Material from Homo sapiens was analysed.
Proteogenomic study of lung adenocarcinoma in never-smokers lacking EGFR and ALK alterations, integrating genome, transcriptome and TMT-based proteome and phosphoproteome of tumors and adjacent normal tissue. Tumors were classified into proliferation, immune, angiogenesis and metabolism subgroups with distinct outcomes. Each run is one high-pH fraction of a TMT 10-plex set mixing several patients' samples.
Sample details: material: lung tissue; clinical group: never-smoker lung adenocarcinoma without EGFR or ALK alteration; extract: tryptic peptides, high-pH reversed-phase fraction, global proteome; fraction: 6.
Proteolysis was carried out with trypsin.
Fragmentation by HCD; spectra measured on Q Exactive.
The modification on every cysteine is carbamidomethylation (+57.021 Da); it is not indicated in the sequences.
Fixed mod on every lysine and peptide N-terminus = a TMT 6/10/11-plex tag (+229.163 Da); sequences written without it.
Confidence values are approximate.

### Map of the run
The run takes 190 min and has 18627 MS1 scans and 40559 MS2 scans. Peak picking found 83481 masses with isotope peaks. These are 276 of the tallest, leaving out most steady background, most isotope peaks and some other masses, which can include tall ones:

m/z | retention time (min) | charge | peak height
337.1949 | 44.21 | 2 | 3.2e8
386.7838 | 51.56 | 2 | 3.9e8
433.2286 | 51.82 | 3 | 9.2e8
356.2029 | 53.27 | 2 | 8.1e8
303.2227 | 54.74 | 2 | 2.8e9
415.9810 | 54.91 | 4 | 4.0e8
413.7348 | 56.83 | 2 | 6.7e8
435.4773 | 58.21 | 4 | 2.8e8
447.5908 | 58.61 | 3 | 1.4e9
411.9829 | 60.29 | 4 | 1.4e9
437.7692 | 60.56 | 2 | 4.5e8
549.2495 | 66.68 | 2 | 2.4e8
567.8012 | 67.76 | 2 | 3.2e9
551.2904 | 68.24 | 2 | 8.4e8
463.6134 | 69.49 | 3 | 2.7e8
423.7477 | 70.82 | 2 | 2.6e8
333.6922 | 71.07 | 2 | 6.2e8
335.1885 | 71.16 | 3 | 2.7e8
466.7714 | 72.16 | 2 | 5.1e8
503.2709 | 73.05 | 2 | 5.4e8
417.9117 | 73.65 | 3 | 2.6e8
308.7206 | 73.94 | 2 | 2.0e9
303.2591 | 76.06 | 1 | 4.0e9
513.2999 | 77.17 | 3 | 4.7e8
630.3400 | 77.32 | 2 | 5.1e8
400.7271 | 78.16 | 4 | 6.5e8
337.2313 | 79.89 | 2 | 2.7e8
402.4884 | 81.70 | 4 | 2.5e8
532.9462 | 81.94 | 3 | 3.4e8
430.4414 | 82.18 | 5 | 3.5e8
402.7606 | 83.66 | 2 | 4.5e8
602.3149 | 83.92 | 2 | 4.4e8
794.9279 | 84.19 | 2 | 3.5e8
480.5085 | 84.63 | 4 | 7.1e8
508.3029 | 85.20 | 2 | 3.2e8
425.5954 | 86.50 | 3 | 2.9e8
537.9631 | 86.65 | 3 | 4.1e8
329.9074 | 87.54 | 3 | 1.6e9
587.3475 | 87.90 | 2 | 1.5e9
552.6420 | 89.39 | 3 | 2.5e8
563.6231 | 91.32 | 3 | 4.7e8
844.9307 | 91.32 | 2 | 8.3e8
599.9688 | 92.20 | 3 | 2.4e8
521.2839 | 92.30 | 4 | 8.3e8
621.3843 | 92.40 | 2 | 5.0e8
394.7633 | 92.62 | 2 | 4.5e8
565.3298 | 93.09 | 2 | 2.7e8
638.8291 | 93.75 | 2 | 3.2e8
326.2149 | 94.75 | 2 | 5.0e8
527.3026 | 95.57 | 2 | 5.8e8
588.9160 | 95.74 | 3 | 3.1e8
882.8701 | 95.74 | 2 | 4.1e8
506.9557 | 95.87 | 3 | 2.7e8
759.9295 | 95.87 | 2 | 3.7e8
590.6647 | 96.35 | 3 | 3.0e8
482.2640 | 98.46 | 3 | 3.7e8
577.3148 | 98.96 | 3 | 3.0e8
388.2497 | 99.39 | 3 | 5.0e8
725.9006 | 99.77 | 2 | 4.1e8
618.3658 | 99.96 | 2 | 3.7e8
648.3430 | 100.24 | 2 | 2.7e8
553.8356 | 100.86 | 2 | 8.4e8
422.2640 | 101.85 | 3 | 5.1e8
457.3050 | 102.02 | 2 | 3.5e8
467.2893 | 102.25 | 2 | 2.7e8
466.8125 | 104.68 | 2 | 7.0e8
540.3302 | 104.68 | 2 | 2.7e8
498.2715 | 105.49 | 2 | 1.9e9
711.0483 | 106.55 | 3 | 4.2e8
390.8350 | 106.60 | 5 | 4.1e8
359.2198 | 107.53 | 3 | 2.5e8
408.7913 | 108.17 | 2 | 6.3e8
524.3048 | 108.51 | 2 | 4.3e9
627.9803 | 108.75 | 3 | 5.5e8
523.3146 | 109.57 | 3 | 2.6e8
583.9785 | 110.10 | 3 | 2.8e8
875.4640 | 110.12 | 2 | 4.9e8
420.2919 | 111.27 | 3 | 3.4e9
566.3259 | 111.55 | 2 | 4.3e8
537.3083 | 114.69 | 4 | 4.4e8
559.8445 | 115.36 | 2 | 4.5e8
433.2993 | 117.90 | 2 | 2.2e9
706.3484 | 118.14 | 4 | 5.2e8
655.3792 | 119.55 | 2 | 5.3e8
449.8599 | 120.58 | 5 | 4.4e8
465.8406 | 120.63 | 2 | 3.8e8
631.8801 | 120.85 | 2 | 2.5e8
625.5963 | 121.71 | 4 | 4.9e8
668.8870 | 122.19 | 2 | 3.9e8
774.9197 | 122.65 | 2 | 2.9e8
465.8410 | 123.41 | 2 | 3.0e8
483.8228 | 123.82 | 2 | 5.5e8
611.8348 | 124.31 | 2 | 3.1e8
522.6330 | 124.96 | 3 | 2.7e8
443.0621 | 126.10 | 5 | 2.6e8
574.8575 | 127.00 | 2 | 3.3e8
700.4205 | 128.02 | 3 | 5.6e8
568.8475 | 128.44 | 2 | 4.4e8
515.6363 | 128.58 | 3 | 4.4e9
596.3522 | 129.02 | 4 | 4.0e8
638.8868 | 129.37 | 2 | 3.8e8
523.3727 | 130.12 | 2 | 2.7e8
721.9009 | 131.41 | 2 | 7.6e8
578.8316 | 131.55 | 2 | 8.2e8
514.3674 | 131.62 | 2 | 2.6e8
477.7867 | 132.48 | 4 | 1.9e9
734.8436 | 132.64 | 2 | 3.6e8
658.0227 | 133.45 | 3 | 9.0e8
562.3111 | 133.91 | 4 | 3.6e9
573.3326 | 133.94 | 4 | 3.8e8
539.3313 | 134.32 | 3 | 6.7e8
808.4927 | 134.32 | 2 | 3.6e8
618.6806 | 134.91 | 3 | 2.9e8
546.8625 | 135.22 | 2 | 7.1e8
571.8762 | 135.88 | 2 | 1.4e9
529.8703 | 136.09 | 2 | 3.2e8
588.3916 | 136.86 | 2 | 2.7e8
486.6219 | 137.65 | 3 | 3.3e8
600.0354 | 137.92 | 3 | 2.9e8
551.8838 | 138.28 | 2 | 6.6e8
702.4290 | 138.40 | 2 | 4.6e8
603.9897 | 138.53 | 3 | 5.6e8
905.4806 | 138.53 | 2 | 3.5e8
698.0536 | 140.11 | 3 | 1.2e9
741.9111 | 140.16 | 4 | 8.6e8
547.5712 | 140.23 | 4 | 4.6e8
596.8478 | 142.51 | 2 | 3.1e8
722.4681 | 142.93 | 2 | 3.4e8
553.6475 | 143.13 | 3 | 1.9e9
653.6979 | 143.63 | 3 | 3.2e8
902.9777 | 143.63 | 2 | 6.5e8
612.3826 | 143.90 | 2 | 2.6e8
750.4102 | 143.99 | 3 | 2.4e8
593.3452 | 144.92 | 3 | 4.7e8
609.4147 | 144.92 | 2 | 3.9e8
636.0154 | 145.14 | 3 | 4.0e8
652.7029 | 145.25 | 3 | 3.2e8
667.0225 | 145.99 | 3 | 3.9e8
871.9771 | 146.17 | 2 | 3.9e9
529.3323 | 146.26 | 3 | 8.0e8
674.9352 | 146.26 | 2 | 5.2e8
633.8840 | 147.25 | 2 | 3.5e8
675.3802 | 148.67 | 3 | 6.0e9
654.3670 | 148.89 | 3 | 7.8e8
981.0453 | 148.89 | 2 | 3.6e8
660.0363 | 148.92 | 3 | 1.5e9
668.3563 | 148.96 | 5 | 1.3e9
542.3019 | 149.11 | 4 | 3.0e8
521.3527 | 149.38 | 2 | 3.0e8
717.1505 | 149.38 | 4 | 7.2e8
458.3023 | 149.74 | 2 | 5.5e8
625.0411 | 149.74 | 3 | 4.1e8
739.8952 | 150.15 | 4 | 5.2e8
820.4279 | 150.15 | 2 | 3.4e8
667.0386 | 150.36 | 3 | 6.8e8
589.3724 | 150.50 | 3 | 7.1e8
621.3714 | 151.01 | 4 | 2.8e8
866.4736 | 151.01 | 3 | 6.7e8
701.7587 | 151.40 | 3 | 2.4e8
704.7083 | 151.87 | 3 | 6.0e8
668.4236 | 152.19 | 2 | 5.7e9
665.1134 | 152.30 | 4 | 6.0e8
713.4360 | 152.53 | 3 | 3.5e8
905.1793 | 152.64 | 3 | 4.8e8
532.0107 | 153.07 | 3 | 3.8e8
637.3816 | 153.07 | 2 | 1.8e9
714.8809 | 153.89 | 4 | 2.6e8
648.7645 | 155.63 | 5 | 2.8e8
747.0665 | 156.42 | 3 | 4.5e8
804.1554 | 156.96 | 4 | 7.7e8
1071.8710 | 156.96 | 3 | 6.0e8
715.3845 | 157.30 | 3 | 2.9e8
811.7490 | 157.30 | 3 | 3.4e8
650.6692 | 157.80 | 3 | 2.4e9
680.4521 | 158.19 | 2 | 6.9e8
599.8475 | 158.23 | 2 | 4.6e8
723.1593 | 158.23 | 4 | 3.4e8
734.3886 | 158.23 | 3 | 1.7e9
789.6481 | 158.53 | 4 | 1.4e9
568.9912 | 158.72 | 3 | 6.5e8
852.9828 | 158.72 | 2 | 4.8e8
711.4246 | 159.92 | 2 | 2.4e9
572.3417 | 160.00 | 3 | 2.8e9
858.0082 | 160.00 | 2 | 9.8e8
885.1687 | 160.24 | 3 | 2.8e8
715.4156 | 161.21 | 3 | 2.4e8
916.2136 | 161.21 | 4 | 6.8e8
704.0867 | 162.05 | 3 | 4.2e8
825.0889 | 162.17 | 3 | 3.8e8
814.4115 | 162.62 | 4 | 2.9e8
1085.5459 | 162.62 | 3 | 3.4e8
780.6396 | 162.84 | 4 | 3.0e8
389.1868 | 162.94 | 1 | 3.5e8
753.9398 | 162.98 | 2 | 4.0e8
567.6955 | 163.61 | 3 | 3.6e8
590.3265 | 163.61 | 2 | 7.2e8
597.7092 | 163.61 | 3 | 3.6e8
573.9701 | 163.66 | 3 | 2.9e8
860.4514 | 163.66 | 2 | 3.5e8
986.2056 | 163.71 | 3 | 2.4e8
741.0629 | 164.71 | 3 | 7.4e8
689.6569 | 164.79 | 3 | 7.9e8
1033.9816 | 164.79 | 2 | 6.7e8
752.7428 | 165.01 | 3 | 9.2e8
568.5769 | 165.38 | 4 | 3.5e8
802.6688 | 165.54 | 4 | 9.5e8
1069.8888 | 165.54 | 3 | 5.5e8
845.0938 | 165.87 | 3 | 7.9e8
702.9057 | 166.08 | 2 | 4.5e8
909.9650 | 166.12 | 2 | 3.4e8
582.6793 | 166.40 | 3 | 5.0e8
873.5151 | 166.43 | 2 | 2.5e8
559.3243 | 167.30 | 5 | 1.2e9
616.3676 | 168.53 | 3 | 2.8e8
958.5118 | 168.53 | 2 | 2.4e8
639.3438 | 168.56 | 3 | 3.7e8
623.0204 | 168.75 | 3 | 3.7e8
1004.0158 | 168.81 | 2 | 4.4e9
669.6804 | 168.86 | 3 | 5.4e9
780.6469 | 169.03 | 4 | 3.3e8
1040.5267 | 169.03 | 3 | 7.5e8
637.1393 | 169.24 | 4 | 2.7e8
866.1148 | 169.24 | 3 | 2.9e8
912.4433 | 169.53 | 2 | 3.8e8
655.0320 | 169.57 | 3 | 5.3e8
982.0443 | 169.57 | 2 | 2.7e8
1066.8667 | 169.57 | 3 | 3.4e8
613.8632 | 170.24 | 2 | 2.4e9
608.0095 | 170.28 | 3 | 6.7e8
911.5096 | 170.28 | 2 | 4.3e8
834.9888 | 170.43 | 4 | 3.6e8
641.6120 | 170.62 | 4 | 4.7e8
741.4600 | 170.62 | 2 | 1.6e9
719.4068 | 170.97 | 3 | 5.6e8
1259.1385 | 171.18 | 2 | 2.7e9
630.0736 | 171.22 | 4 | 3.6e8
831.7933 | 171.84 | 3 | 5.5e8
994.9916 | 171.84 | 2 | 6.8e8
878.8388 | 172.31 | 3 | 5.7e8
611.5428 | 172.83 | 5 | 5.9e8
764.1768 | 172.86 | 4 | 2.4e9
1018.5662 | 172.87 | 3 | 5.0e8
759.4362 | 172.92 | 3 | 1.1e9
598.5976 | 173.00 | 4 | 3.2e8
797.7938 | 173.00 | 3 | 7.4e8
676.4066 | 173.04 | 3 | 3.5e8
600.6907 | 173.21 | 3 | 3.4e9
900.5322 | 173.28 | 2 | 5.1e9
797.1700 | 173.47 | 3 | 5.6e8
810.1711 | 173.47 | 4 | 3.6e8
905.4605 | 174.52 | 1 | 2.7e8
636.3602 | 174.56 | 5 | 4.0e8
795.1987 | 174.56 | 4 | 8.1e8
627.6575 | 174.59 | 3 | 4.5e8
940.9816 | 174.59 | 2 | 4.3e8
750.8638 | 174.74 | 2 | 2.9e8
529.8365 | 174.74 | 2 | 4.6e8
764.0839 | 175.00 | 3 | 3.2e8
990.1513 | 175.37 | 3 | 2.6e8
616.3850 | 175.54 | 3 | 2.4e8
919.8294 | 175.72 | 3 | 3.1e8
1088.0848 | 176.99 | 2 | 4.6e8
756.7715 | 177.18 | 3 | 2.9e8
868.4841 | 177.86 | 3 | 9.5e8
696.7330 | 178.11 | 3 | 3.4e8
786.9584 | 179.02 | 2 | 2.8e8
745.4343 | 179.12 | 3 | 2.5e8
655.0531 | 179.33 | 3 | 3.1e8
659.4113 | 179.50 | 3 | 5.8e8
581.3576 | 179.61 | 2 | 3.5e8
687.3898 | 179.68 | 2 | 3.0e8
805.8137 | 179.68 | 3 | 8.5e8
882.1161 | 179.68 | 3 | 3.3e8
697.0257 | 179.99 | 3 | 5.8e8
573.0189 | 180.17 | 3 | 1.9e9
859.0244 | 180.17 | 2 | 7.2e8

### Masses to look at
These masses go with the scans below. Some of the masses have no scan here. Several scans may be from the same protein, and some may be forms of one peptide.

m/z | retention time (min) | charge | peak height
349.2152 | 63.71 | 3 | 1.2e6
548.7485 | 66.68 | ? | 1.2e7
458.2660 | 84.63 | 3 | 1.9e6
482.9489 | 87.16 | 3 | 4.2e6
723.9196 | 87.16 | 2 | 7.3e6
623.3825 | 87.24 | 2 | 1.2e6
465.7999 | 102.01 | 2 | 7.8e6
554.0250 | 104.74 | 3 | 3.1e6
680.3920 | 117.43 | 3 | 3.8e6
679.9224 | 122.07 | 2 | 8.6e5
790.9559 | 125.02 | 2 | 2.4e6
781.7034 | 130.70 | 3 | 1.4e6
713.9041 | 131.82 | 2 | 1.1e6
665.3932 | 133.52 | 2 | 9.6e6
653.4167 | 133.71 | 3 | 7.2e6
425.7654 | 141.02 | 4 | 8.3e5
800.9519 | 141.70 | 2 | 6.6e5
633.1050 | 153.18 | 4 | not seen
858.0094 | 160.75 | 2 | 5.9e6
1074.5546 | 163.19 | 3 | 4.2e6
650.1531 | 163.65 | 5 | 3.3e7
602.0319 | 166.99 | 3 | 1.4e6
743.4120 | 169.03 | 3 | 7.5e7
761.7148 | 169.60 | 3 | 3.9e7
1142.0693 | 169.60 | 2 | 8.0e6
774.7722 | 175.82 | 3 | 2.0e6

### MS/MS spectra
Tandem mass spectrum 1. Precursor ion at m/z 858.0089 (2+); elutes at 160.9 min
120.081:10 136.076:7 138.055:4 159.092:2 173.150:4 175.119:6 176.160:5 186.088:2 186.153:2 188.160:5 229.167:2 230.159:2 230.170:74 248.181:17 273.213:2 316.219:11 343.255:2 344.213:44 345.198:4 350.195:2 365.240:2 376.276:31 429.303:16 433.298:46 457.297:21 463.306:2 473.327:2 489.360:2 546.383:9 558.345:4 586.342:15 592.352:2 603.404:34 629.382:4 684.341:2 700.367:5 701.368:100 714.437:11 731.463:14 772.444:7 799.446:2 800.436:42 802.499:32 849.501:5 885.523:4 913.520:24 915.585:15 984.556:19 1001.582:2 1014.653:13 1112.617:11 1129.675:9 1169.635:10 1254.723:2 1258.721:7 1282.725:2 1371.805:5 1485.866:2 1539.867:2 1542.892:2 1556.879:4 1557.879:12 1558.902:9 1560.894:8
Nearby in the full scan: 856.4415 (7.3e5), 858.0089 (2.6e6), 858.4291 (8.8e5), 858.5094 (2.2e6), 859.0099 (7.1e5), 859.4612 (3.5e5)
Fragment ions: 376.276 is y1 | 433.298 is y2 | 546.383 is y3 | 603.404 is y4 | 731.463 is y5 | 802.499 is y6 | 915.585 is y7 | 1014.653 is y8 | 1129.675 is y9 | 1258.721 is y10 | 1371.805 is y11 | 344.213 is b1 | 457.297 is b2 | 586.342 is b3 | 701.368 is b4 | 800.436 is b5 | 913.520 is b6 | 984.556 is b7 | 1112.617 is b8 | 1169.635 is b9 | 1282.725 is b10 | 714.437 is y5-NH3 | 684.341 is b4-NH3 | 316.219 is a1 | 429.303 is a2 | 558.345 is a3 | 772.444 is a5 | 885.523 is a6 | 1254.723 is a10 | 849.501 is precursor-NH3 2+ | 186.088 is internal-QG | 230.170 is whole tag
Best hit: NIEDVIAQGIGK
Probability: 0.99
Lower-ranked matches: none

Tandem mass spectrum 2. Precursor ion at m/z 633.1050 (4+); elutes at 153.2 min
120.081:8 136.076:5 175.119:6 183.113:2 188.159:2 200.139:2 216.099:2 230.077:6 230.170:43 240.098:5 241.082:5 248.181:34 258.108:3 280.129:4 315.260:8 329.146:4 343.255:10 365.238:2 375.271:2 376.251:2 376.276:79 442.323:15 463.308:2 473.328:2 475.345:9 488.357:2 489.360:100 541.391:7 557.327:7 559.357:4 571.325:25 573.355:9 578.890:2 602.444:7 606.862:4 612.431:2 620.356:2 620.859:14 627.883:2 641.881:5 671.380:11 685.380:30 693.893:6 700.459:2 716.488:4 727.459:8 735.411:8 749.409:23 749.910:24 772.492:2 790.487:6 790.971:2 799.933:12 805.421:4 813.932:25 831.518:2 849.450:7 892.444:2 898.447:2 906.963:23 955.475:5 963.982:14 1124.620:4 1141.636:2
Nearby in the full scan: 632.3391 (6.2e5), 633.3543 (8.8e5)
Fragment ions: 376.276 is y1 | 489.360 is y2 | 602.444 is y3 | 716.488 is y4 | 831.518 is y5 | 343.255 is b1 | 442.323 is b2 | 541.391 is b3 | 612.431 is b4 | 727.459 is b5 | 1141.636 is b8 | 571.325 is b8 2+ | 620.859 is b9 2+ | 685.380 is b10 2+ | 749.409 is b11 2+ | 813.932 is b12 2+ | 849.450 is b13 2+ | 906.963 is b14 2+ | 963.982 is b15 2+ | 1124.620 is b8-NH3 | 805.421 is b12-NH3 2+ | 898.447 is b14-NH3 2+ | 955.475 is b15-NH3 2+ | 315.260 is a1 | 230.077 is internal-DN | 240.098 is internal-EQ-H2O | 258.108 is internal-EQ | 329.146 is internal-QEA | 230.170 is whole tag | 749.910 is b11 2+ 13C
Best hit: LVVADREEVEQEADNILK with an M+1 precursor
Probability: 0.99
Lower-ranked matches: none

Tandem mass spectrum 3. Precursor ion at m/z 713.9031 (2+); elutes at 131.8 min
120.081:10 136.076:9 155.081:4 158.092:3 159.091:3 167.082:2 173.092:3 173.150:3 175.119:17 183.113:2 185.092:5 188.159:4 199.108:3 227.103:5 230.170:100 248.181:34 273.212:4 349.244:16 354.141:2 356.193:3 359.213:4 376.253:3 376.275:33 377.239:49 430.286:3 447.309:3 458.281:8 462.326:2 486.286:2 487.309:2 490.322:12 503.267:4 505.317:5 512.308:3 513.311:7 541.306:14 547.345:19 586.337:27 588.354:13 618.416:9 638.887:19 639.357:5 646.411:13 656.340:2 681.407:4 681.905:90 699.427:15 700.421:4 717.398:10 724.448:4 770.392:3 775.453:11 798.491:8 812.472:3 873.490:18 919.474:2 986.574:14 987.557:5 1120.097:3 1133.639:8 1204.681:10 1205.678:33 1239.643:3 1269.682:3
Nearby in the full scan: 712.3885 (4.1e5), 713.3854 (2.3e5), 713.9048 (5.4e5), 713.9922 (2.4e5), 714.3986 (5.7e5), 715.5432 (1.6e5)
Fragment ions: 376.275 is y1 | 505.317 is y2 | 377.239 is b1 | 490.322 is b2 | 547.345 is b3 | 646.411 is b4 | 775.453 is b5 | 487.309 is y2-H2O | 588.354 is y3-CH4SO | 717.398 is y4-CH4SO | 873.490 is y6-CH4SO | 919.474 is y6-H2O | 986.574 is y7-CH4SO | 349.244 is a1 | 462.326 is a2 | 618.416 is a4 | 681.905 is precursor-CH4SO 2+ | 120.081 is immonium F | 230.170 is whole tag
Best hit: FLGVEM(+15.99)EK
Probability: 0.99
Lower-ranked matches: none

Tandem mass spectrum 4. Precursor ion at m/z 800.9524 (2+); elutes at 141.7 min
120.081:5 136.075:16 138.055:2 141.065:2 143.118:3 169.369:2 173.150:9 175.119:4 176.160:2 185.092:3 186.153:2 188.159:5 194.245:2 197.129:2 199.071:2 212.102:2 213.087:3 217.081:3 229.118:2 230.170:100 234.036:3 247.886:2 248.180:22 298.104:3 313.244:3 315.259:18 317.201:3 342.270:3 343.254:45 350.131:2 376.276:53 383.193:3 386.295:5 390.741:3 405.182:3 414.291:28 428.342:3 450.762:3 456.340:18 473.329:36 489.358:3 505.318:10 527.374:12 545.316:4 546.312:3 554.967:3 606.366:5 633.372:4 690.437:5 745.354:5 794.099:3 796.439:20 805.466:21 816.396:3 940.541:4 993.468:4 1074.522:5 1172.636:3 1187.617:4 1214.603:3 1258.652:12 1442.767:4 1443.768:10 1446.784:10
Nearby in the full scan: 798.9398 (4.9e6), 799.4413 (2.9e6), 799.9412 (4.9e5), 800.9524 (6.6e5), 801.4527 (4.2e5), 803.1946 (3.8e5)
Fragment ions: 376.276 is y1 | 505.318 is y2 | 633.372 is y3 | 796.439 is y4 | 1074.522 is y6 | 1187.617 is y7 | 1258.652 is y8 | 343.254 is b1 | 414.291 is b2 | 527.374 is b3 | 690.437 is b4 | 805.466 is b5 | 315.259 is a1 | 386.295 is a2 | 136.075 is immonium Y | 230.170 is whole tag
Best hit: LALYDYQEK
Probability: 0.99
Lower-ranked matches: none

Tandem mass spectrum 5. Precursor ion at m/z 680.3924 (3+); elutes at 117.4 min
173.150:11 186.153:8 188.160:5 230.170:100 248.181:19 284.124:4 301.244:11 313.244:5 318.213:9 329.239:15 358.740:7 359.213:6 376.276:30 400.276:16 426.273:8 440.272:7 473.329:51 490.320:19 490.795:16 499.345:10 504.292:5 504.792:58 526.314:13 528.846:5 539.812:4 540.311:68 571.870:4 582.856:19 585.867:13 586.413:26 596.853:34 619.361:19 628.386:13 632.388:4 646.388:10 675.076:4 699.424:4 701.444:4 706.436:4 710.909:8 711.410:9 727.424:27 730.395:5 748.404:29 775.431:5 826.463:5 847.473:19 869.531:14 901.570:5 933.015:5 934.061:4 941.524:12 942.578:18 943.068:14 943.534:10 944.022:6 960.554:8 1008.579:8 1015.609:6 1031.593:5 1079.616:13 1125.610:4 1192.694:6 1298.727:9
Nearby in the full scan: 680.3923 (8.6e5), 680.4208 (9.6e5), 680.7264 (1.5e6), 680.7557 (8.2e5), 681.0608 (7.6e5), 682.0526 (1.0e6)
Fragment ions: 376.276 is y1 | 490.320 is y2 | 619.361 is y3 | 748.404 is y4 | 847.473 is y5 | 960.554 is y6 | 1031.593 is y7 | 359.213 is b1 | 358.740 is b2 2+ | 440.272 is b3 2+ | 1008.579 is b4 | 504.792 is b4 2+ | 1079.616 is b5 | 540.311 is b5 2+ | 1192.694 is b6 | 596.853 is b6 2+ | 646.388 is b7 2+ | 710.909 is b8 2+ | 775.431 is b9 2+ | 730.395 is y4-H2O | 943.534 is y6-NH3 | 230.170 is whole tag | 711.410 is b8 2+ 13C
Best hit: EKYEAIVEENK
Probability: 0.99
Lower-ranked matches: none
Likely interfering peptide: VAVEAKNPADLPK [z=3] - 400.276 is b2 | 473.329 is y2 | 499.345 is b3 | 586.413 is y3 | 628.386 is b4 | 699.424 is b5 | 701.444 is y4 | 869.531 is y6

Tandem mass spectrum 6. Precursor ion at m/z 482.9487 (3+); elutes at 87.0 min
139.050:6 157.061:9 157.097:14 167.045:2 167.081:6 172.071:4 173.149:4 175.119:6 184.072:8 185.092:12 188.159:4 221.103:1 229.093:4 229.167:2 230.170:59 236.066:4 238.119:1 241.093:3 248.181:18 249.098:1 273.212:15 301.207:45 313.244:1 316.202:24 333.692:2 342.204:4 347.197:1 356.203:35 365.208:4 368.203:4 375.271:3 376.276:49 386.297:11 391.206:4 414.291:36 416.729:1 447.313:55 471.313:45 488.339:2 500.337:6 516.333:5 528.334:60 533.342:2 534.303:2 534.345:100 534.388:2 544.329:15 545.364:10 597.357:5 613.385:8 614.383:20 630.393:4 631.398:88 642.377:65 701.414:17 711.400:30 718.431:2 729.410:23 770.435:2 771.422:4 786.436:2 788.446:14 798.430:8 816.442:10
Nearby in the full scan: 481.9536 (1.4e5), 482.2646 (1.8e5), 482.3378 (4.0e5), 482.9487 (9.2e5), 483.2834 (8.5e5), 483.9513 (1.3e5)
Fragment ions: 376.276 is y1 | 447.313 is y2 | 534.345 is y3 | 631.398 is y4 | 316.202 is y4 2+ | 718.431 is y5 | 301.207 is b1 | 414.291 is b2 | 471.313 is b3 | 528.334 is b4 | 642.377 is b5 | 729.410 is b6 | 816.442 is b7 | 516.333 is y3-H2O | 613.385 is y4-H2O | 711.400 is b6-H2O | 798.430 is b7-H2O | 273.212 is a1 | 386.297 is a2 | 500.337 is a4 | 614.383 is a5 | 701.414 is a6 | 788.446 is a7 | 157.097 is internal-SP-CO | 167.081 is internal-SP-H2O | 172.071 is internal-GN | 185.092 is internal-SP | 229.093 is internal-GGN | 230.170 is whole tag
Best hit: ALGGNSSPSAK
Probability: 0.99
Lower-ranked matches: none

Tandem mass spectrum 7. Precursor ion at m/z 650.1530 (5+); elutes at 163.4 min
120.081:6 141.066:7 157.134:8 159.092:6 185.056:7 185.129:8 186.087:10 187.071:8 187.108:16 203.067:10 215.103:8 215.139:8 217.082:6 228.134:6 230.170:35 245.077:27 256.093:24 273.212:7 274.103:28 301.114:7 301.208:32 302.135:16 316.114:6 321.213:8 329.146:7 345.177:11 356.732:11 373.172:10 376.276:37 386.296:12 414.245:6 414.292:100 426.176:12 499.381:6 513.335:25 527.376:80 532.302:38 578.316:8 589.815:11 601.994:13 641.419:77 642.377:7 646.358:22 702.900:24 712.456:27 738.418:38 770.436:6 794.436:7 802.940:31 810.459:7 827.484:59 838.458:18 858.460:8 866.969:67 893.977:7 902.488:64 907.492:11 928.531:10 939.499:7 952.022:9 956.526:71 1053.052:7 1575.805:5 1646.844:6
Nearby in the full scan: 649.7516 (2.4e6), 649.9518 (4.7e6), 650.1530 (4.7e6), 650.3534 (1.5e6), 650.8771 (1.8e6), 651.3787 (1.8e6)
Fragment ions: 376.276 is y1 | 513.335 is y2 | 642.377 is y3 | 770.436 is y4 | 907.492 is y5 | 532.302 is y6 2+ | 589.815 is y7 2+ | 646.358 is y8 2+ | 702.900 is y9 2+ | 738.418 is y10 2+ | 802.940 is y11 2+ | 838.458 is y12 2+ | 866.969 is y13 2+ | 578.316 is y13 3+ | 902.488 is y14 2+ | 601.994 is y14 3+ | 952.022 is y15 2+ | 1053.052 is y17 2+ | 301.208 is b1 | 414.292 is b2 | 527.376 is b3 | 641.419 is b4 | 712.456 is b5 | 827.484 is b6 | 956.526 is b7 | 858.460 is y13-NH3 2+ | 893.977 is y14-NH3 2+ | 810.459 is b6-NH3 | 939.499 is b7-NH3 | 273.212 is a1 | 386.296 is a2 | 499.381 is a3 | 928.531 is a7 | 157.134 is internal-LA-CO | 185.056 is internal-SD-H2O | 185.129 is internal-LA | 186.087 is internal-NA | 187.071 is internal-AD | 187.108 is internal-DV-CO | 203.067 is internal-SD | 215.103 is internal-DV | 217.082 is internal-DE-CO | 228.134 is internal-IN | 245.077 is internal-DE | 256.093 is internal-ASD-H2O | 274.103 is internal-ASD | 301.114 is internal-NAD | 302.135 is internal-SDV | 316.114 is internal-ADE | 329.146 is internal-AGAE | 373.172 is internal-ASDV | 230.170 is whole tag
Best hit: ALINADELASDVAGAEALLDRHQEHK with an M+2 precursor
Probability: 0.99
Lower-ranked matches: none

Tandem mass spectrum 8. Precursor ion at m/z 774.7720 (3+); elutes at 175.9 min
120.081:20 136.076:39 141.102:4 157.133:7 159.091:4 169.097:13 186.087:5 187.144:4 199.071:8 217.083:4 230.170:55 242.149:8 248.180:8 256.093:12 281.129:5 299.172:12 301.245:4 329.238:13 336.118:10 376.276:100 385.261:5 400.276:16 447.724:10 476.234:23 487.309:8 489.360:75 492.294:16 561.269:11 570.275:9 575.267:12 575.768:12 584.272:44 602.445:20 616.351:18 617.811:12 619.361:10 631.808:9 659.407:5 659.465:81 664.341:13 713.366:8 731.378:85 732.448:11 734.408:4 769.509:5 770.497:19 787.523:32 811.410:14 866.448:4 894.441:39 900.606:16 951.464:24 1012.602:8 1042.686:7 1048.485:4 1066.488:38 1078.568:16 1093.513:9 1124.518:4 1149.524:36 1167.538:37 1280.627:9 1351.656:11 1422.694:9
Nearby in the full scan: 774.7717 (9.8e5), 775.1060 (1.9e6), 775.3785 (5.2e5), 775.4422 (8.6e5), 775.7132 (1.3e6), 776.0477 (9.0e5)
Fragment ions: 376.276 is y1 | 489.360 is y2 | 602.445 is y3 | 659.465 is y4 | 787.523 is y5 | 900.606 is y6 | 1042.686 is y8 | 329.238 is b1 | 400.276 is b2 | 487.309 is b3 | 616.351 is b4 | 731.378 is b5 | 894.441 is b6 | 951.464 is b7 | 1066.488 is b8 | 1167.538 is b9 | 1280.627 is b10 | 1351.656 is b11 | 1422.694 is b12 | 770.497 is y5-NH3 | 713.366 is b5-H2O | 1048.485 is b8-H2O | 1149.524 is b9-H2O | 301.245 is a1 | 866.448 is a6 | 186.087 is internal-QG | 199.071 is internal-SE-H2O | 217.083 is internal-SE | 242.149 is internal-IQ | 299.172 is internal-IQG | 336.118 is internal-DYG | 136.076 is immonium Y | 230.170 is whole tag
Best hit: VASEDYGDTLAAIQGLLK
Probability: 0.99
Lower-ranked matches: none

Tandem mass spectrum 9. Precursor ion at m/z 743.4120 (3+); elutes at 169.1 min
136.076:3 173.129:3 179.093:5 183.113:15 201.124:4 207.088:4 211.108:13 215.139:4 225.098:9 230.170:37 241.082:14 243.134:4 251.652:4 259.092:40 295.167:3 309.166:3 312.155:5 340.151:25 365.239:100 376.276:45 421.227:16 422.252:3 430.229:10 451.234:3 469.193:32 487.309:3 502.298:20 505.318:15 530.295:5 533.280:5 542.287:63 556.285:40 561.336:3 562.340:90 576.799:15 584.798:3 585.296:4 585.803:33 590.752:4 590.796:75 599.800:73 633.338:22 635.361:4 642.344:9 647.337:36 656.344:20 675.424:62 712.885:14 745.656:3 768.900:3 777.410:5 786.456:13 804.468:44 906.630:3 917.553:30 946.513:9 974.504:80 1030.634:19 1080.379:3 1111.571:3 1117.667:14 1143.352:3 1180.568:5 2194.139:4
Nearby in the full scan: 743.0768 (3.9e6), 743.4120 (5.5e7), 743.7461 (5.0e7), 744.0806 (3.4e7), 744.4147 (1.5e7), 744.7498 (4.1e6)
Fragment ions: 376.276 is y1 | 505.318 is y2 | 562.340 is y3 | 675.424 is y4 | 804.468 is y5 | 917.553 is y6 | 1030.634 is y7 | 1117.667 is y8 | 974.504 is b6 | 1111.571 is b7 | 556.285 is b7 2+ | 599.800 is b8 2+ | 656.344 is b9 2+ | 712.885 is b10 2+ | 777.410 is b11 2+ | 487.309 is y2-H2O | 786.456 is y5-H2O | 590.796 is b8-H2O 2+ | 647.337 is b9-H2O 2+ | 768.900 is b11-NH3 2+ | 946.513 is a6 | 173.129 is internal-SL-CO | 183.113 is internal-SL-H2O | 201.124 is internal-SL | 207.088 is internal-HS-H2O | 215.139 is internal-EL-CO | 225.098 is internal-HS | 241.082 is internal-EE-H2O | 243.134 is internal-EL | 259.092 is internal-EE | 136.076 is immonium Y | 230.170 is whole tag
Best hit: Q(-17.03)VEELYHSLLELGEK
Probability: 0.70
Lower-ranked matches: other (0.30)

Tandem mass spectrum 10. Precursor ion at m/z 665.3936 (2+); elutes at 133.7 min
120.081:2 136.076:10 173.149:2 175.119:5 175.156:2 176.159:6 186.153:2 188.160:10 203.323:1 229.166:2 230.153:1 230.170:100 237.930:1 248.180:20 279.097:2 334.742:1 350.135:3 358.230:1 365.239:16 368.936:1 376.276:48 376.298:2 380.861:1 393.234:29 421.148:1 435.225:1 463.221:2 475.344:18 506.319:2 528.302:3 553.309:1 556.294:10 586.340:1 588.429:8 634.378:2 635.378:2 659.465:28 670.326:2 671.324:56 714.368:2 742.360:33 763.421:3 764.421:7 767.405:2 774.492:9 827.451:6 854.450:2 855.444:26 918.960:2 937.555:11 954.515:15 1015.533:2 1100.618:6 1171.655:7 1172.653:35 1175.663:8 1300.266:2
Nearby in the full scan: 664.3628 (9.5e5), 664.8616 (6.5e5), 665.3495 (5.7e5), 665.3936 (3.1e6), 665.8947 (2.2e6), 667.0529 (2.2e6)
Fragment ions: 376.276 is y1 | 475.344 is y2 | 588.429 is y3 | 659.465 is y4 | 774.492 is y5 | 937.555 is y6 | 393.234 is b1 | 556.294 is b2 | 671.324 is b3 | 742.360 is b4 | 855.444 is b5 | 954.515 is b6 | 365.239 is a1 | 528.302 is a2 | 714.368 is a4 | 827.451 is a5 | 279.097 is internal-YD | 350.135 is internal-YDA | 463.221 is internal-YDAL | 136.076 is immonium Y | 230.170 is whole tag
Best hit: YYDALVK
Probability: 0.99
Lower-ranked matches: none

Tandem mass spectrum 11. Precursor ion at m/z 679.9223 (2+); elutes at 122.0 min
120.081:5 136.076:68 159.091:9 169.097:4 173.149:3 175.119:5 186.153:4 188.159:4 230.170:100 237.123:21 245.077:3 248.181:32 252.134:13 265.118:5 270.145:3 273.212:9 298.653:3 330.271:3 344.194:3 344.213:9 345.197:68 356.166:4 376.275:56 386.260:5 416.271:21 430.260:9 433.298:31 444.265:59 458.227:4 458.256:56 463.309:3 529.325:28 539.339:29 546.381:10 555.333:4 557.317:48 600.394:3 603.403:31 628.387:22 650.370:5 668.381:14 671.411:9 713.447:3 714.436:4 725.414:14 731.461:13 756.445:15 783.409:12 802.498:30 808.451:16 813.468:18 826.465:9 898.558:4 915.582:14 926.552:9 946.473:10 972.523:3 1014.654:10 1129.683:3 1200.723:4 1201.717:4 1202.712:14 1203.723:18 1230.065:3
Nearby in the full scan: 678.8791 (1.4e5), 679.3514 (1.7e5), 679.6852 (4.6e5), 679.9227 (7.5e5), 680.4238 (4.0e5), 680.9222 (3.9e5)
Compared with scan 1, the neutral mass is about 356.17 Da lighter. Shared peaks include scan 1's y1, y2, y3, y4, y5, y6, y7 and y8. Moved by the same mass: scan 1's b4 to 345.197 (b1 here), b5 to 444.265 (b2 here), b7 to 628.387 (b4 here), b8 to 756.445 (b5 here), b9 to 813.468 (b6 here).
Fragment ions: 376.275 is y1 | 433.298 is y2 | 546.381 is y3 | 603.403 is y4 | 731.461 is y5 | 802.498 is y6 | 915.582 is y7 | 1014.654 is y8 | 345.197 is b1 | 444.265 is b2 | 628.387 is b4 | 756.445 is b5 | 813.468 is b6 | 926.552 is b7 | 714.436 is y5-NH3 | 898.558 is y7-NH3 | 539.339 is b3-H2O | 416.271 is a2 | 600.394 is a4 | 671.411 is precursor-NH3 2+ | 230.170 is whole tag
Best hit: DVIAQGIGK
Probability: 0.99
Lower-ranked matches: none

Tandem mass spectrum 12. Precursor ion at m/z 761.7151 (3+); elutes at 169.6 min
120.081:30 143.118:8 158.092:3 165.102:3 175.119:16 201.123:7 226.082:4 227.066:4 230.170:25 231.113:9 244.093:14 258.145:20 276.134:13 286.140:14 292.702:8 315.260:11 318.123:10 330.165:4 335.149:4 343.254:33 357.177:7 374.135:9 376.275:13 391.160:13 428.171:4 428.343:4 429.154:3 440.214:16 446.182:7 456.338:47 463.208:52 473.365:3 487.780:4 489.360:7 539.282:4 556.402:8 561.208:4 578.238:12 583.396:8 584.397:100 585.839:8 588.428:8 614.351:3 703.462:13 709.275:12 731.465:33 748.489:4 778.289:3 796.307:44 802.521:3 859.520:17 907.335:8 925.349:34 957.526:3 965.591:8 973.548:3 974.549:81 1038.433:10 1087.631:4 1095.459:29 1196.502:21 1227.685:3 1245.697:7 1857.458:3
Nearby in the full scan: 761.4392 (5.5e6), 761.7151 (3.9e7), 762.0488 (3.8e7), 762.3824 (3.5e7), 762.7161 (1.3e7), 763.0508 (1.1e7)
Fragment ions: 175.119 is y1 | 335.149 is y2 | 463.208 is y3 | 578.238 is y4 | 709.275 is y5 | 796.307 is y6 | 925.349 is y7 | 1038.433 is y8 | 1095.459 is y9 | 1196.502 is y10 | 343.254 is b1 | 456.338 is b2 | 584.397 is b3 | 731.465 is b4 | 859.520 is b5 | 974.549 is b6 | 1087.631 is b7 | 1245.697 is b9 | 158.092 is y1-NH3 | 318.123 is y2-NH3 | 446.182 is y3-NH3 | 561.208 is y4-NH3 | 778.289 is y6-H2O | 907.335 is y7-H2O | 957.526 is b6-NH3 | 1227.685 is b9-H2O | 315.260 is a1 | 428.343 is a2 | 556.402 is a3 | 244.093 is internal-QD | 276.134 is internal-QF | 330.165 is internal-DLT | 357.177 is internal-QDL | 391.160 is internal-FQD | 120.081 is immonium F | 230.170 is whole tag
Best hit: LLQFQDLTGIESMDQCR
Probability: 0.99
Lower-ranked matches: none

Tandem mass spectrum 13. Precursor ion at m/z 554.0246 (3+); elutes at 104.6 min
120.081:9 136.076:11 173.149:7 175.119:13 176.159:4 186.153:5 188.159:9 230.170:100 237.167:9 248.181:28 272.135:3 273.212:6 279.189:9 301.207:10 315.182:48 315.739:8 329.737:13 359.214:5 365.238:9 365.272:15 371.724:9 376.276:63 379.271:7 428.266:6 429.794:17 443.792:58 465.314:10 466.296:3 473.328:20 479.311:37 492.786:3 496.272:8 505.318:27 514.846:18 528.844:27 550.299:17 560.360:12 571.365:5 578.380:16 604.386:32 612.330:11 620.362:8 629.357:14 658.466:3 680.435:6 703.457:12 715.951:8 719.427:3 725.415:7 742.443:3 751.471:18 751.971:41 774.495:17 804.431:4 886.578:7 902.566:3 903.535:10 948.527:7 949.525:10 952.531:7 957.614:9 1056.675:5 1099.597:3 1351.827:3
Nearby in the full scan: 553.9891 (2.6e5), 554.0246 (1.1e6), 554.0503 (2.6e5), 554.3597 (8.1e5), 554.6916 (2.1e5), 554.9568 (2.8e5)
Fragment ions: 376.276 is y1 | 505.318 is y2 | 604.386 is y3 | 703.457 is y4 | 774.495 is y5 | 903.535 is y6 | 680.435 is y8 2+ | 301.207 is b1 | 658.466 is b2 | 329.737 is b2 2+ | 379.271 is b3 2+ | 886.578 is b4 | 443.792 is b4 2+ | 957.614 is b5 | 479.311 is b5 2+ | 1056.675 is b6 | 528.844 is b6 2+ | 578.380 is b7 2+ | 273.212 is a1 | 230.170 is whole tag
Best hit: AKVEAVVEK
Probability: 0.99
Lower-ranked matches: none

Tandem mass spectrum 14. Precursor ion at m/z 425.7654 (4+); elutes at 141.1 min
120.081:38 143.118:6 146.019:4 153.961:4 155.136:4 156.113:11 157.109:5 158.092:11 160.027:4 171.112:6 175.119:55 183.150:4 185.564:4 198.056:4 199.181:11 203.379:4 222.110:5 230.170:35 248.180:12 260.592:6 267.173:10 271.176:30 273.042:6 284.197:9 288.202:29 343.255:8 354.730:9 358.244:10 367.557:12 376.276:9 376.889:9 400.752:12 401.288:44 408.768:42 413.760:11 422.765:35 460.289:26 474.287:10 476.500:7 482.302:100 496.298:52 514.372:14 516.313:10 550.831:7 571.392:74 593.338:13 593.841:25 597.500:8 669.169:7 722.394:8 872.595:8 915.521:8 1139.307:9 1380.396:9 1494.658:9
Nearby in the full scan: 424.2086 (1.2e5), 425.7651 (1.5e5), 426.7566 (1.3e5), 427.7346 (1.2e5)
Fragment ions: 175.119 is y1 | 288.202 is y2 | 401.288 is y3 | 514.372 is y4 | 571.392 is y5 | 354.730 is y6 2+ | 267.173 is b2 2+ | 422.765 is b5 2+ | 496.298 is b6 2+ | 376.889 is b7 3+ | 593.338 is b8 2+ | 157.109 is y1-H2O | 158.092 is y1-NH3 | 271.176 is y2-NH3 | 516.313 is b2-NH3 | 413.760 is b5-H2O 2+ | 143.118 is internal-GL-CO | 171.112 is internal-GL | 284.197 is internal-GLI | 120.081 is immonium F | 230.170 is whole tag | 593.841 is b8 2+ 13C
Best hit: FRPLTFHGLILR with an M+1 precursor
Probability: 0.99
Lower-ranked matches: none

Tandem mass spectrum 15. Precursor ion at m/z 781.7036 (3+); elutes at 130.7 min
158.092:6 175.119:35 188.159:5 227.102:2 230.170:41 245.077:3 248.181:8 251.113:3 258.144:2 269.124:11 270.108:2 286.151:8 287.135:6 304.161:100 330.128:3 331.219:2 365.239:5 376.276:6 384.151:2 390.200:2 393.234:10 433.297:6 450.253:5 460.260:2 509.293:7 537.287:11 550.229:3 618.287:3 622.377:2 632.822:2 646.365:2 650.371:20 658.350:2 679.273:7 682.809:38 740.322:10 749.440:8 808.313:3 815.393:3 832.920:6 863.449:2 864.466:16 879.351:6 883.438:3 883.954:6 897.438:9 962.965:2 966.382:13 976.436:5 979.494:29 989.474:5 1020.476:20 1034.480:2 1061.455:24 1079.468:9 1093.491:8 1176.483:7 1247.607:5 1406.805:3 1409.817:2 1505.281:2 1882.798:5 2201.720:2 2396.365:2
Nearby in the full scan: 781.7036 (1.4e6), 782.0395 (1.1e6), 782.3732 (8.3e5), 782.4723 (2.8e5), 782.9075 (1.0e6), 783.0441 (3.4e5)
Fragment ions: 175.119 is y1 | 304.161 is y2 | 550.229 is y4 | 679.273 is y5 | 808.313 is y6 | 879.351 is y7 | 966.382 is y8 | 1079.468 is y9 | 618.287 is y10 2+ | 682.809 is y11 2+ | 740.322 is y12 2+ | 393.234 is b1 | 450.253 is b2 | 537.287 is b3 | 650.371 is b4 | 749.440 is b5 | 864.466 is b6 | 979.494 is b7 | 632.822 is b9 2+ | 832.920 is b13 2+ | 897.438 is b14 2+ | 962.965 is b15 2+ | 1020.476 is b16 2+ | 158.092 is y1-NH3 | 286.151 is y2-H2O | 287.135 is y2-NH3 | 1061.455 is y9-H2O | 1247.607 is b9-NH3 | 365.239 is a1 | 509.293 is a3 | 622.377 is a4 | 245.077 is internal-DE | 258.144 is internal-GSI | 330.128 is internal-VDD | 230.170 is whole tag
Best hit: YGSIVDDERLSAEEMDER
Probability: 0.99
Lower-ranked matches: none

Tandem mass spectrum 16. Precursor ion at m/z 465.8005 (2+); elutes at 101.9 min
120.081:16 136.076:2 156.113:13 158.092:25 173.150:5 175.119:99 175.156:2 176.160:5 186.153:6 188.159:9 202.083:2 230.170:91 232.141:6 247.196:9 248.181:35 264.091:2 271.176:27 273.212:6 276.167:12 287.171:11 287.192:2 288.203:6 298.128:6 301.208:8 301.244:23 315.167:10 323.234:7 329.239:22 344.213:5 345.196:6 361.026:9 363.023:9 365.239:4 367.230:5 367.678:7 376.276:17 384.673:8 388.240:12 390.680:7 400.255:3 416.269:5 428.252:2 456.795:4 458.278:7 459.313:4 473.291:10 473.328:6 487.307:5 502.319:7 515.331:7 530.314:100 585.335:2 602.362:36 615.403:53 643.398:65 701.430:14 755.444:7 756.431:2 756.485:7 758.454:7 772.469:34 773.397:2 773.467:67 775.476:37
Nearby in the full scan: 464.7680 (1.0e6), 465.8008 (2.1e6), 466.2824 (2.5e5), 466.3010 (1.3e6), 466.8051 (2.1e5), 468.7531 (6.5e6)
Fragment ions: 175.119 is y1 | 288.203 is y2 | 515.331 is y5 | 602.362 is y6 | 329.239 is b1 | 416.269 is b2 | 473.291 is b3 | 530.314 is b4 | 643.398 is b5 | 756.485 is b6 | 158.092 is y1-NH3 | 271.176 is y2-NH3 | 585.335 is y6-NH3 | 301.244 is a1 | 502.319 is a4 | 615.403 is a5 | 456.795 is precursor-H2O 2+ | 202.083 is internal-SGG | 315.167 is internal-SGGI | 230.170 is whole tag
Best hit: VSGGILR
Probability: 0.98
Lower-ranked matches: none

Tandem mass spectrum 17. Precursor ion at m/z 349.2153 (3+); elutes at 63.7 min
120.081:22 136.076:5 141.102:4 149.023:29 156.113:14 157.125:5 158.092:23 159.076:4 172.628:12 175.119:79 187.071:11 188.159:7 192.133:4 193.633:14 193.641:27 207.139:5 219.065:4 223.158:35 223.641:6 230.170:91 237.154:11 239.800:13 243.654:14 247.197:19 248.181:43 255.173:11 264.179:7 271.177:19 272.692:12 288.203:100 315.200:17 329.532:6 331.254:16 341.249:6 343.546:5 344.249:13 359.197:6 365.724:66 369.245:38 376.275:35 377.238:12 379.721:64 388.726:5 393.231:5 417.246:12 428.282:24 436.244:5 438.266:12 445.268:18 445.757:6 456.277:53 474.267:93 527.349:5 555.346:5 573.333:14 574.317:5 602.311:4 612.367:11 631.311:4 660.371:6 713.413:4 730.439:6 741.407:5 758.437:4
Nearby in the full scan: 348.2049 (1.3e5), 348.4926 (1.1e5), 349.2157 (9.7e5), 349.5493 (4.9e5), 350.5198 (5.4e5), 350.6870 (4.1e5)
Fragment ions: 175.119 is y1 | 288.203 is y2 | 417.246 is y3 | 474.267 is y4 | 573.333 is y5 | 660.371 is y6 | 193.641 is b1 2+ | 237.154 is b2 2+ | 315.200 is b4 2+ | 758.437 is b5 | 379.721 is b5 2+ | 158.092 is y1-NH3 | 271.177 is y2-NH3 | 456.277 is b2-NH3 | 555.346 is b3-NH3 | 612.367 is b4-NH3 | 741.407 is b5-NH3 | 730.439 is a5 | 159.076 is internal-GE-CO | 187.071 is internal-GE | 230.170 is whole tag
Best hit: RSVGELR
Probability: 0.99
Lower-ranked matches: none

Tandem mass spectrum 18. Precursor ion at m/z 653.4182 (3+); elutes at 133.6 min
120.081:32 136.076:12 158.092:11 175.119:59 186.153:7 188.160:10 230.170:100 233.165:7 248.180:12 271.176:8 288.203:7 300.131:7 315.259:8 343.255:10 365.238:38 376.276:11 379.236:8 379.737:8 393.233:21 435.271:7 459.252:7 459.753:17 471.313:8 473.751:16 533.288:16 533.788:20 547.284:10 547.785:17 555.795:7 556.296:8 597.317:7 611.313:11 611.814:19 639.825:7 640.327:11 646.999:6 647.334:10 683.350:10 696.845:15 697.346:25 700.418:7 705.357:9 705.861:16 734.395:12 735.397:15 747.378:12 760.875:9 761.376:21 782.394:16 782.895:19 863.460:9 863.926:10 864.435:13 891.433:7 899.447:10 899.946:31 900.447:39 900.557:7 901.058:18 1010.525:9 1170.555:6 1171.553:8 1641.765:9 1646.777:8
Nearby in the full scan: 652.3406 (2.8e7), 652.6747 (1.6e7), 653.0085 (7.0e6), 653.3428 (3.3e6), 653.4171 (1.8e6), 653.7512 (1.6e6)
Fragment ions: 376.276 is y1 | 343.255 is b1 | 471.313 is b2 | 700.418 is b4 | 315.259 is a1 | 230.170 is whole tag
Best hit: LQQTLNALNKK
Probability: 0.90
Lower-ranked matches: none

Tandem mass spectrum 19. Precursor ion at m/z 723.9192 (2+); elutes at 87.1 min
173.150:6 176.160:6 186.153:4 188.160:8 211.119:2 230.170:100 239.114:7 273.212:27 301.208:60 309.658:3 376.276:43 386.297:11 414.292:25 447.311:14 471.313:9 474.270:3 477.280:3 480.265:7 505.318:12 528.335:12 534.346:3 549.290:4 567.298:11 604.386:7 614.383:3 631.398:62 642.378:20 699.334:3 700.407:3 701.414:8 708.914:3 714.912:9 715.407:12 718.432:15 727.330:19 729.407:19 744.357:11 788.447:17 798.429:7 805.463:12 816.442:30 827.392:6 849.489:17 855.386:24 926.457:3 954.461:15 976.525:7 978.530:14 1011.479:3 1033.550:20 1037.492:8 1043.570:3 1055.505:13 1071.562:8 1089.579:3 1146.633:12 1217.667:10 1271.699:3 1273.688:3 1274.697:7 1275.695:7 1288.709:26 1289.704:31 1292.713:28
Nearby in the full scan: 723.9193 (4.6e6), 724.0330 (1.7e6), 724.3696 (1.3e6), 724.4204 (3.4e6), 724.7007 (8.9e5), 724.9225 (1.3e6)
Same neutral mass as scan 6, at another charge and at about the same time. Shared peaks include scan 6's b5, b6, b7, y1, y2, y3, y4 and y5.
Fragment ions: 376.276 is y1 | 447.311 is y2 | 534.346 is y3 | 631.398 is y4 | 718.432 is y5 | 805.463 is y6 | 976.525 is y8 | 1033.550 is y9 | 1146.633 is y10 | 301.208 is b1 | 414.292 is b2 | 471.313 is b3 | 528.335 is b4 | 642.378 is b5 | 729.407 is b6 | 816.442 is b7 | 1071.562 is b10 | 798.429 is b7-H2O | 273.212 is a1 | 386.297 is a2 | 614.383 is a5 | 701.414 is a6 | 788.447 is a7 | 1043.570 is a10 | 714.912 is precursor-H2O 2+ | 715.407 is precursor-NH3 2+ | 230.170 is whole tag
Best hit: ALGGNSSPSAK
Probability: 0.99
Lower-ranked matches: none

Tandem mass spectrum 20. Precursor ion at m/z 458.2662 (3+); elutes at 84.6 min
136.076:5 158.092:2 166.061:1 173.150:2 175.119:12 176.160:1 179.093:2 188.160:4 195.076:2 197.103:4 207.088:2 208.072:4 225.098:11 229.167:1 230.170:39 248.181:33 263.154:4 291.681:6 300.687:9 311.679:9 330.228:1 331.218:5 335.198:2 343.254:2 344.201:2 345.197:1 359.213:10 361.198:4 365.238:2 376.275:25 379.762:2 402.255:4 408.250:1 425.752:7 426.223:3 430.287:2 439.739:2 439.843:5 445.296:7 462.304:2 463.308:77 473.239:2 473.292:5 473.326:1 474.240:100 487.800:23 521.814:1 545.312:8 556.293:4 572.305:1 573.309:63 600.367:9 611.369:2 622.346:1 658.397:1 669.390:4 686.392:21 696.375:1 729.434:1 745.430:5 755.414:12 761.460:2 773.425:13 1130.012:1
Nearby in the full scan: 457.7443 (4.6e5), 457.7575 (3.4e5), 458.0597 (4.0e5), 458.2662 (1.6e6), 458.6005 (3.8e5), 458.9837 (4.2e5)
Fragment ions: 376.275 is y1 | 463.308 is y2 | 600.367 is y3 | 300.687 is y3 2+ | 344.201 is y4 2+ | 359.213 is b1 | 474.240 is b2 | 573.309 is b3 | 686.392 is b4 | 773.425 is b5 | 445.296 is y2-H2O | 291.681 is y3-H2O 2+ | 669.390 is y4-H2O | 335.198 is y4-H2O 2+ | 755.414 is b5-H2O | 331.218 is a1 | 545.312 is a3 | 658.397 is a4 | 745.430 is a5 | 197.103 is internal-SH-CO | 207.088 is internal-SH-H2O | 225.098 is internal-SH | 230.170 is whole tag
Best hit: EDVISHSK
Probability: 0.99
Lower-ranked matches: none

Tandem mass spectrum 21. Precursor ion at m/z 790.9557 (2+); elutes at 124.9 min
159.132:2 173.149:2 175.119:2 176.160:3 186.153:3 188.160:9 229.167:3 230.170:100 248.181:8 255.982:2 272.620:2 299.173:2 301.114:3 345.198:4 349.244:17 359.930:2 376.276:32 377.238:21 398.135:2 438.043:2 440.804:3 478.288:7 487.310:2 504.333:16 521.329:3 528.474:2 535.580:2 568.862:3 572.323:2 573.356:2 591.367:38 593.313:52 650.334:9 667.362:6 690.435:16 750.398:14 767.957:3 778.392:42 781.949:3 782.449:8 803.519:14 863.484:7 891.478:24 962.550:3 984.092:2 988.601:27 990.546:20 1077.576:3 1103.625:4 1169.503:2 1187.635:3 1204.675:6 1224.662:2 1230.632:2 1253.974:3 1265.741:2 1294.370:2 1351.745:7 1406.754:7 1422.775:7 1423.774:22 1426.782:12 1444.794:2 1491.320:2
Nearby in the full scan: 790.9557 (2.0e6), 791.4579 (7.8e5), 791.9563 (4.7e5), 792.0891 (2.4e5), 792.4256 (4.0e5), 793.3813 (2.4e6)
Fragment ions: 376.276 is y1 | 504.333 is y2 | 591.367 is y3 | 690.435 is y4 | 803.519 is y5 | 988.601 is y7 | 1103.625 is y8 | 1204.675 is y9 | 377.238 is b1 | 478.288 is b2 | 593.313 is b3 | 650.334 is b4 | 778.392 is b5 | 891.478 is b6 | 990.546 is b7 | 1077.576 is b8 | 487.310 is y2-NH3 | 573.356 is y3-H2O | 1187.635 is b9-H2O | 349.244 is a1 | 750.398 is a5 | 863.484 is a6 | 962.550 is a7 | 781.949 is precursor-H2O 2+ | 782.449 is precursor-NH3 2+ | 299.173 is internal-GQL | 301.114 is internal-DGQ | 230.170 is whole tag
Best hit: FTDGQLVSQK
Probability: 0.99
Lower-ranked matches: none

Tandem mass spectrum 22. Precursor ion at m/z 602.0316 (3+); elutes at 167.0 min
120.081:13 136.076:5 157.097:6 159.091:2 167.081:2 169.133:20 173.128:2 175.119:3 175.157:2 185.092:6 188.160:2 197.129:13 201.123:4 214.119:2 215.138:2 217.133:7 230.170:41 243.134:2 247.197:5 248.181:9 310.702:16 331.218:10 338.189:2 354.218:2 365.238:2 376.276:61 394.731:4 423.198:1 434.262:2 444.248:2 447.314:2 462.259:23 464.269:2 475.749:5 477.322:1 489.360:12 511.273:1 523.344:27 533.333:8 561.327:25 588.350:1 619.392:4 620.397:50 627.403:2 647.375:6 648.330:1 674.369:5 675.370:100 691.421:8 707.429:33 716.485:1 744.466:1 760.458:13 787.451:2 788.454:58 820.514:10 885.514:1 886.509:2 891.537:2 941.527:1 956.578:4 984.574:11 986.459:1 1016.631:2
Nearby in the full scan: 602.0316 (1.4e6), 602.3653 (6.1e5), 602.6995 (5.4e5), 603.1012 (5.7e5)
Fragment ions: 376.276 is y1 | 523.344 is y2 | 620.397 is y3 | 310.702 is y3 2+ | 707.429 is y4 | 354.218 is y4 2+ | 820.514 is y5 | 1016.631 is y7 | 331.218 is b1 | 462.259 is b2 | 561.327 is b3 | 675.370 is b4 | 788.454 is b5 | 885.514 is b6 | 984.574 is b7 | 444.248 is b2-H2O | 434.262 is a2 | 533.333 is a3 | 647.375 is a4 | 760.458 is a5 | 956.578 is a7 | 157.097 is internal-SP-CO | 167.081 is internal-SP-H2O | 169.133 is internal-PV-CO | 173.128 is internal-IS-CO | 185.092 is internal-SP | 197.129 is internal-PV | 201.123 is internal-IS | 214.119 is internal-VN | 120.081 is immonium F | 230.170 is whole tag
Best hit: TMVNLPVISPFK
Probability: 0.99
Lower-ranked matches: none

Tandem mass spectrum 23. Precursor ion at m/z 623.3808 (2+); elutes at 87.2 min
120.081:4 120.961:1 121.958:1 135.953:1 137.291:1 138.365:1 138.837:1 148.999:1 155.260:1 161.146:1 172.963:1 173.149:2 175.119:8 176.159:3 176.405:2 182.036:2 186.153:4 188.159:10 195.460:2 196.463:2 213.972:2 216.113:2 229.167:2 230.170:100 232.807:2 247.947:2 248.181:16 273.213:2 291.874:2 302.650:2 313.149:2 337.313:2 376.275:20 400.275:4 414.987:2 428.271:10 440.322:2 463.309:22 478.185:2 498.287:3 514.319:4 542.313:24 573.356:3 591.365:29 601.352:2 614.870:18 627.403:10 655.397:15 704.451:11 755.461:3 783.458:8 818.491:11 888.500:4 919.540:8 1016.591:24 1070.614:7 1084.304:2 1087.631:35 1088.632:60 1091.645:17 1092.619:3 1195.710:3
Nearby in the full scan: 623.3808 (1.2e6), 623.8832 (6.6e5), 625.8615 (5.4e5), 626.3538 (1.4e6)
Fragment ions: 376.275 is y1 | 463.309 is y2 | 591.365 is y3 | 704.451 is y4 | 818.491 is y5 | 919.540 is y6 | 428.271 is b2 | 542.313 is b3 | 655.397 is b4 | 783.458 is b5 | 573.356 is y3-H2O | 400.275 is a2 | 514.319 is a3 | 627.403 is a4 | 755.461 is a5 | 614.870 is precursor-NH3 2+ | 230.170 is whole tag
Best hit: PTNIQSK
Probability: 0.99
Lower-ranked matches: none

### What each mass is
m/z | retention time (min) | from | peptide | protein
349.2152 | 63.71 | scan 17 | RSVGELR | ITPKA
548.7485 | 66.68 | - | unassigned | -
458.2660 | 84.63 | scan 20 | EDVISHSK | IQGAP2
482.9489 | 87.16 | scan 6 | ALGGNSSPSAK | RPLP2
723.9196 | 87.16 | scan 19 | ALGGNSSPSAK | RPLP2
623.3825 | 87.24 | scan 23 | PTNIQSK | SPTAN1
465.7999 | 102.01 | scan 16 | VSGGILR | EGLN1
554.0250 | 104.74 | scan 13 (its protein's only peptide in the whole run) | AKVEAVVEK | PNKP (rests on one peptide)
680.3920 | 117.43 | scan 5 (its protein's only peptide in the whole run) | EKYEAIVEENK | MYCBP (rests on one peptide)
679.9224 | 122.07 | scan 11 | DVIAQGIGK | RPLP2
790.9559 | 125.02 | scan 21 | FTDGQLVSQK | EGLN1
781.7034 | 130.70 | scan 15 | YGSIVDDERLSAEEMDER | IQGAP2
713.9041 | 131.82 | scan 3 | FLGVEM(+15.99)EK | IQGAP2
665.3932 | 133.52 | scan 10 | YYDALVK | IQGAP2
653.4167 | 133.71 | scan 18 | LQQTLNALNKK | IQGAP2
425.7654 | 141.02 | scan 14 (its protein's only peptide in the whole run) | FRPLTFHGLILR with an M+1 precursor | CLCN6 (rests on one peptide)
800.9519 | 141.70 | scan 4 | LALYDYQEK | SPTAN1
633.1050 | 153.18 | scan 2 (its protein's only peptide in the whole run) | LVVADREEVEQEADNILK with an M+1 precursor | DPH5 (rests on one peptide)
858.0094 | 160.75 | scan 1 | NIEDVIAQGIGK | RPLP2
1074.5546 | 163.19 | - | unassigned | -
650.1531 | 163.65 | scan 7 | ALINADELASDVAGAEALLDRHQEHK with an M+2 precursor | SPTAN1
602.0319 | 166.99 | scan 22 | TMVNLPVISPFK | ITPKA
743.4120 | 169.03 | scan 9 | Q(-17.03)VEELYHSLLELGEK (uncertain) | SPTAN1, if the peptide is right
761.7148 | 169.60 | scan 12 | LLQFQDLTGIESMDQCR | FAF2
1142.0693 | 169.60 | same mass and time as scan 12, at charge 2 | LLQFQDLTGIESMDQCR | FAF2
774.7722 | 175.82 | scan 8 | VASEDYGDTLAAIQGLLK | SPTAN1

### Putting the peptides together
- Scans 1, 6, 11 and 19: 3 peptides of Large ribosomal subunit protein P2 (RPLP2, P05387). These scans cover residues 11-21 and 50-61 of its 115 residues.
- Scans 3, 10, 15, 18 and 20: 5 peptides of Ras GTPase-activating-like protein IQGAP2 (IQGAP2, Q13576). These scans cover residues 14-31, 579-585, 843-850, 1421-1431 and 1525-1532 of its 1575 residues.
- Scans 4, 7, 8 and 23: 4 peptides of Spectrin alpha chain, non-erythrocytic 1 (SPTAN1, Q13813). These scans cover residues 382-407, 973-981, 1582-1588 and 1893-1910 of its 2472 residues. Scan 9 may belong here too.
- Scans 16 and 21: 2 peptides of Egl nine homolog 1 (EGLN1, Q9GZT9). These scans cover residues 235-244 and 338-344 of its 426 residues.
- Scans 17 and 22: 2 peptides of Inositol-trisphosphate 3-kinase A (ITPKA, P23677). These scans cover residues 29-35 and 172-183 of its 461 residues.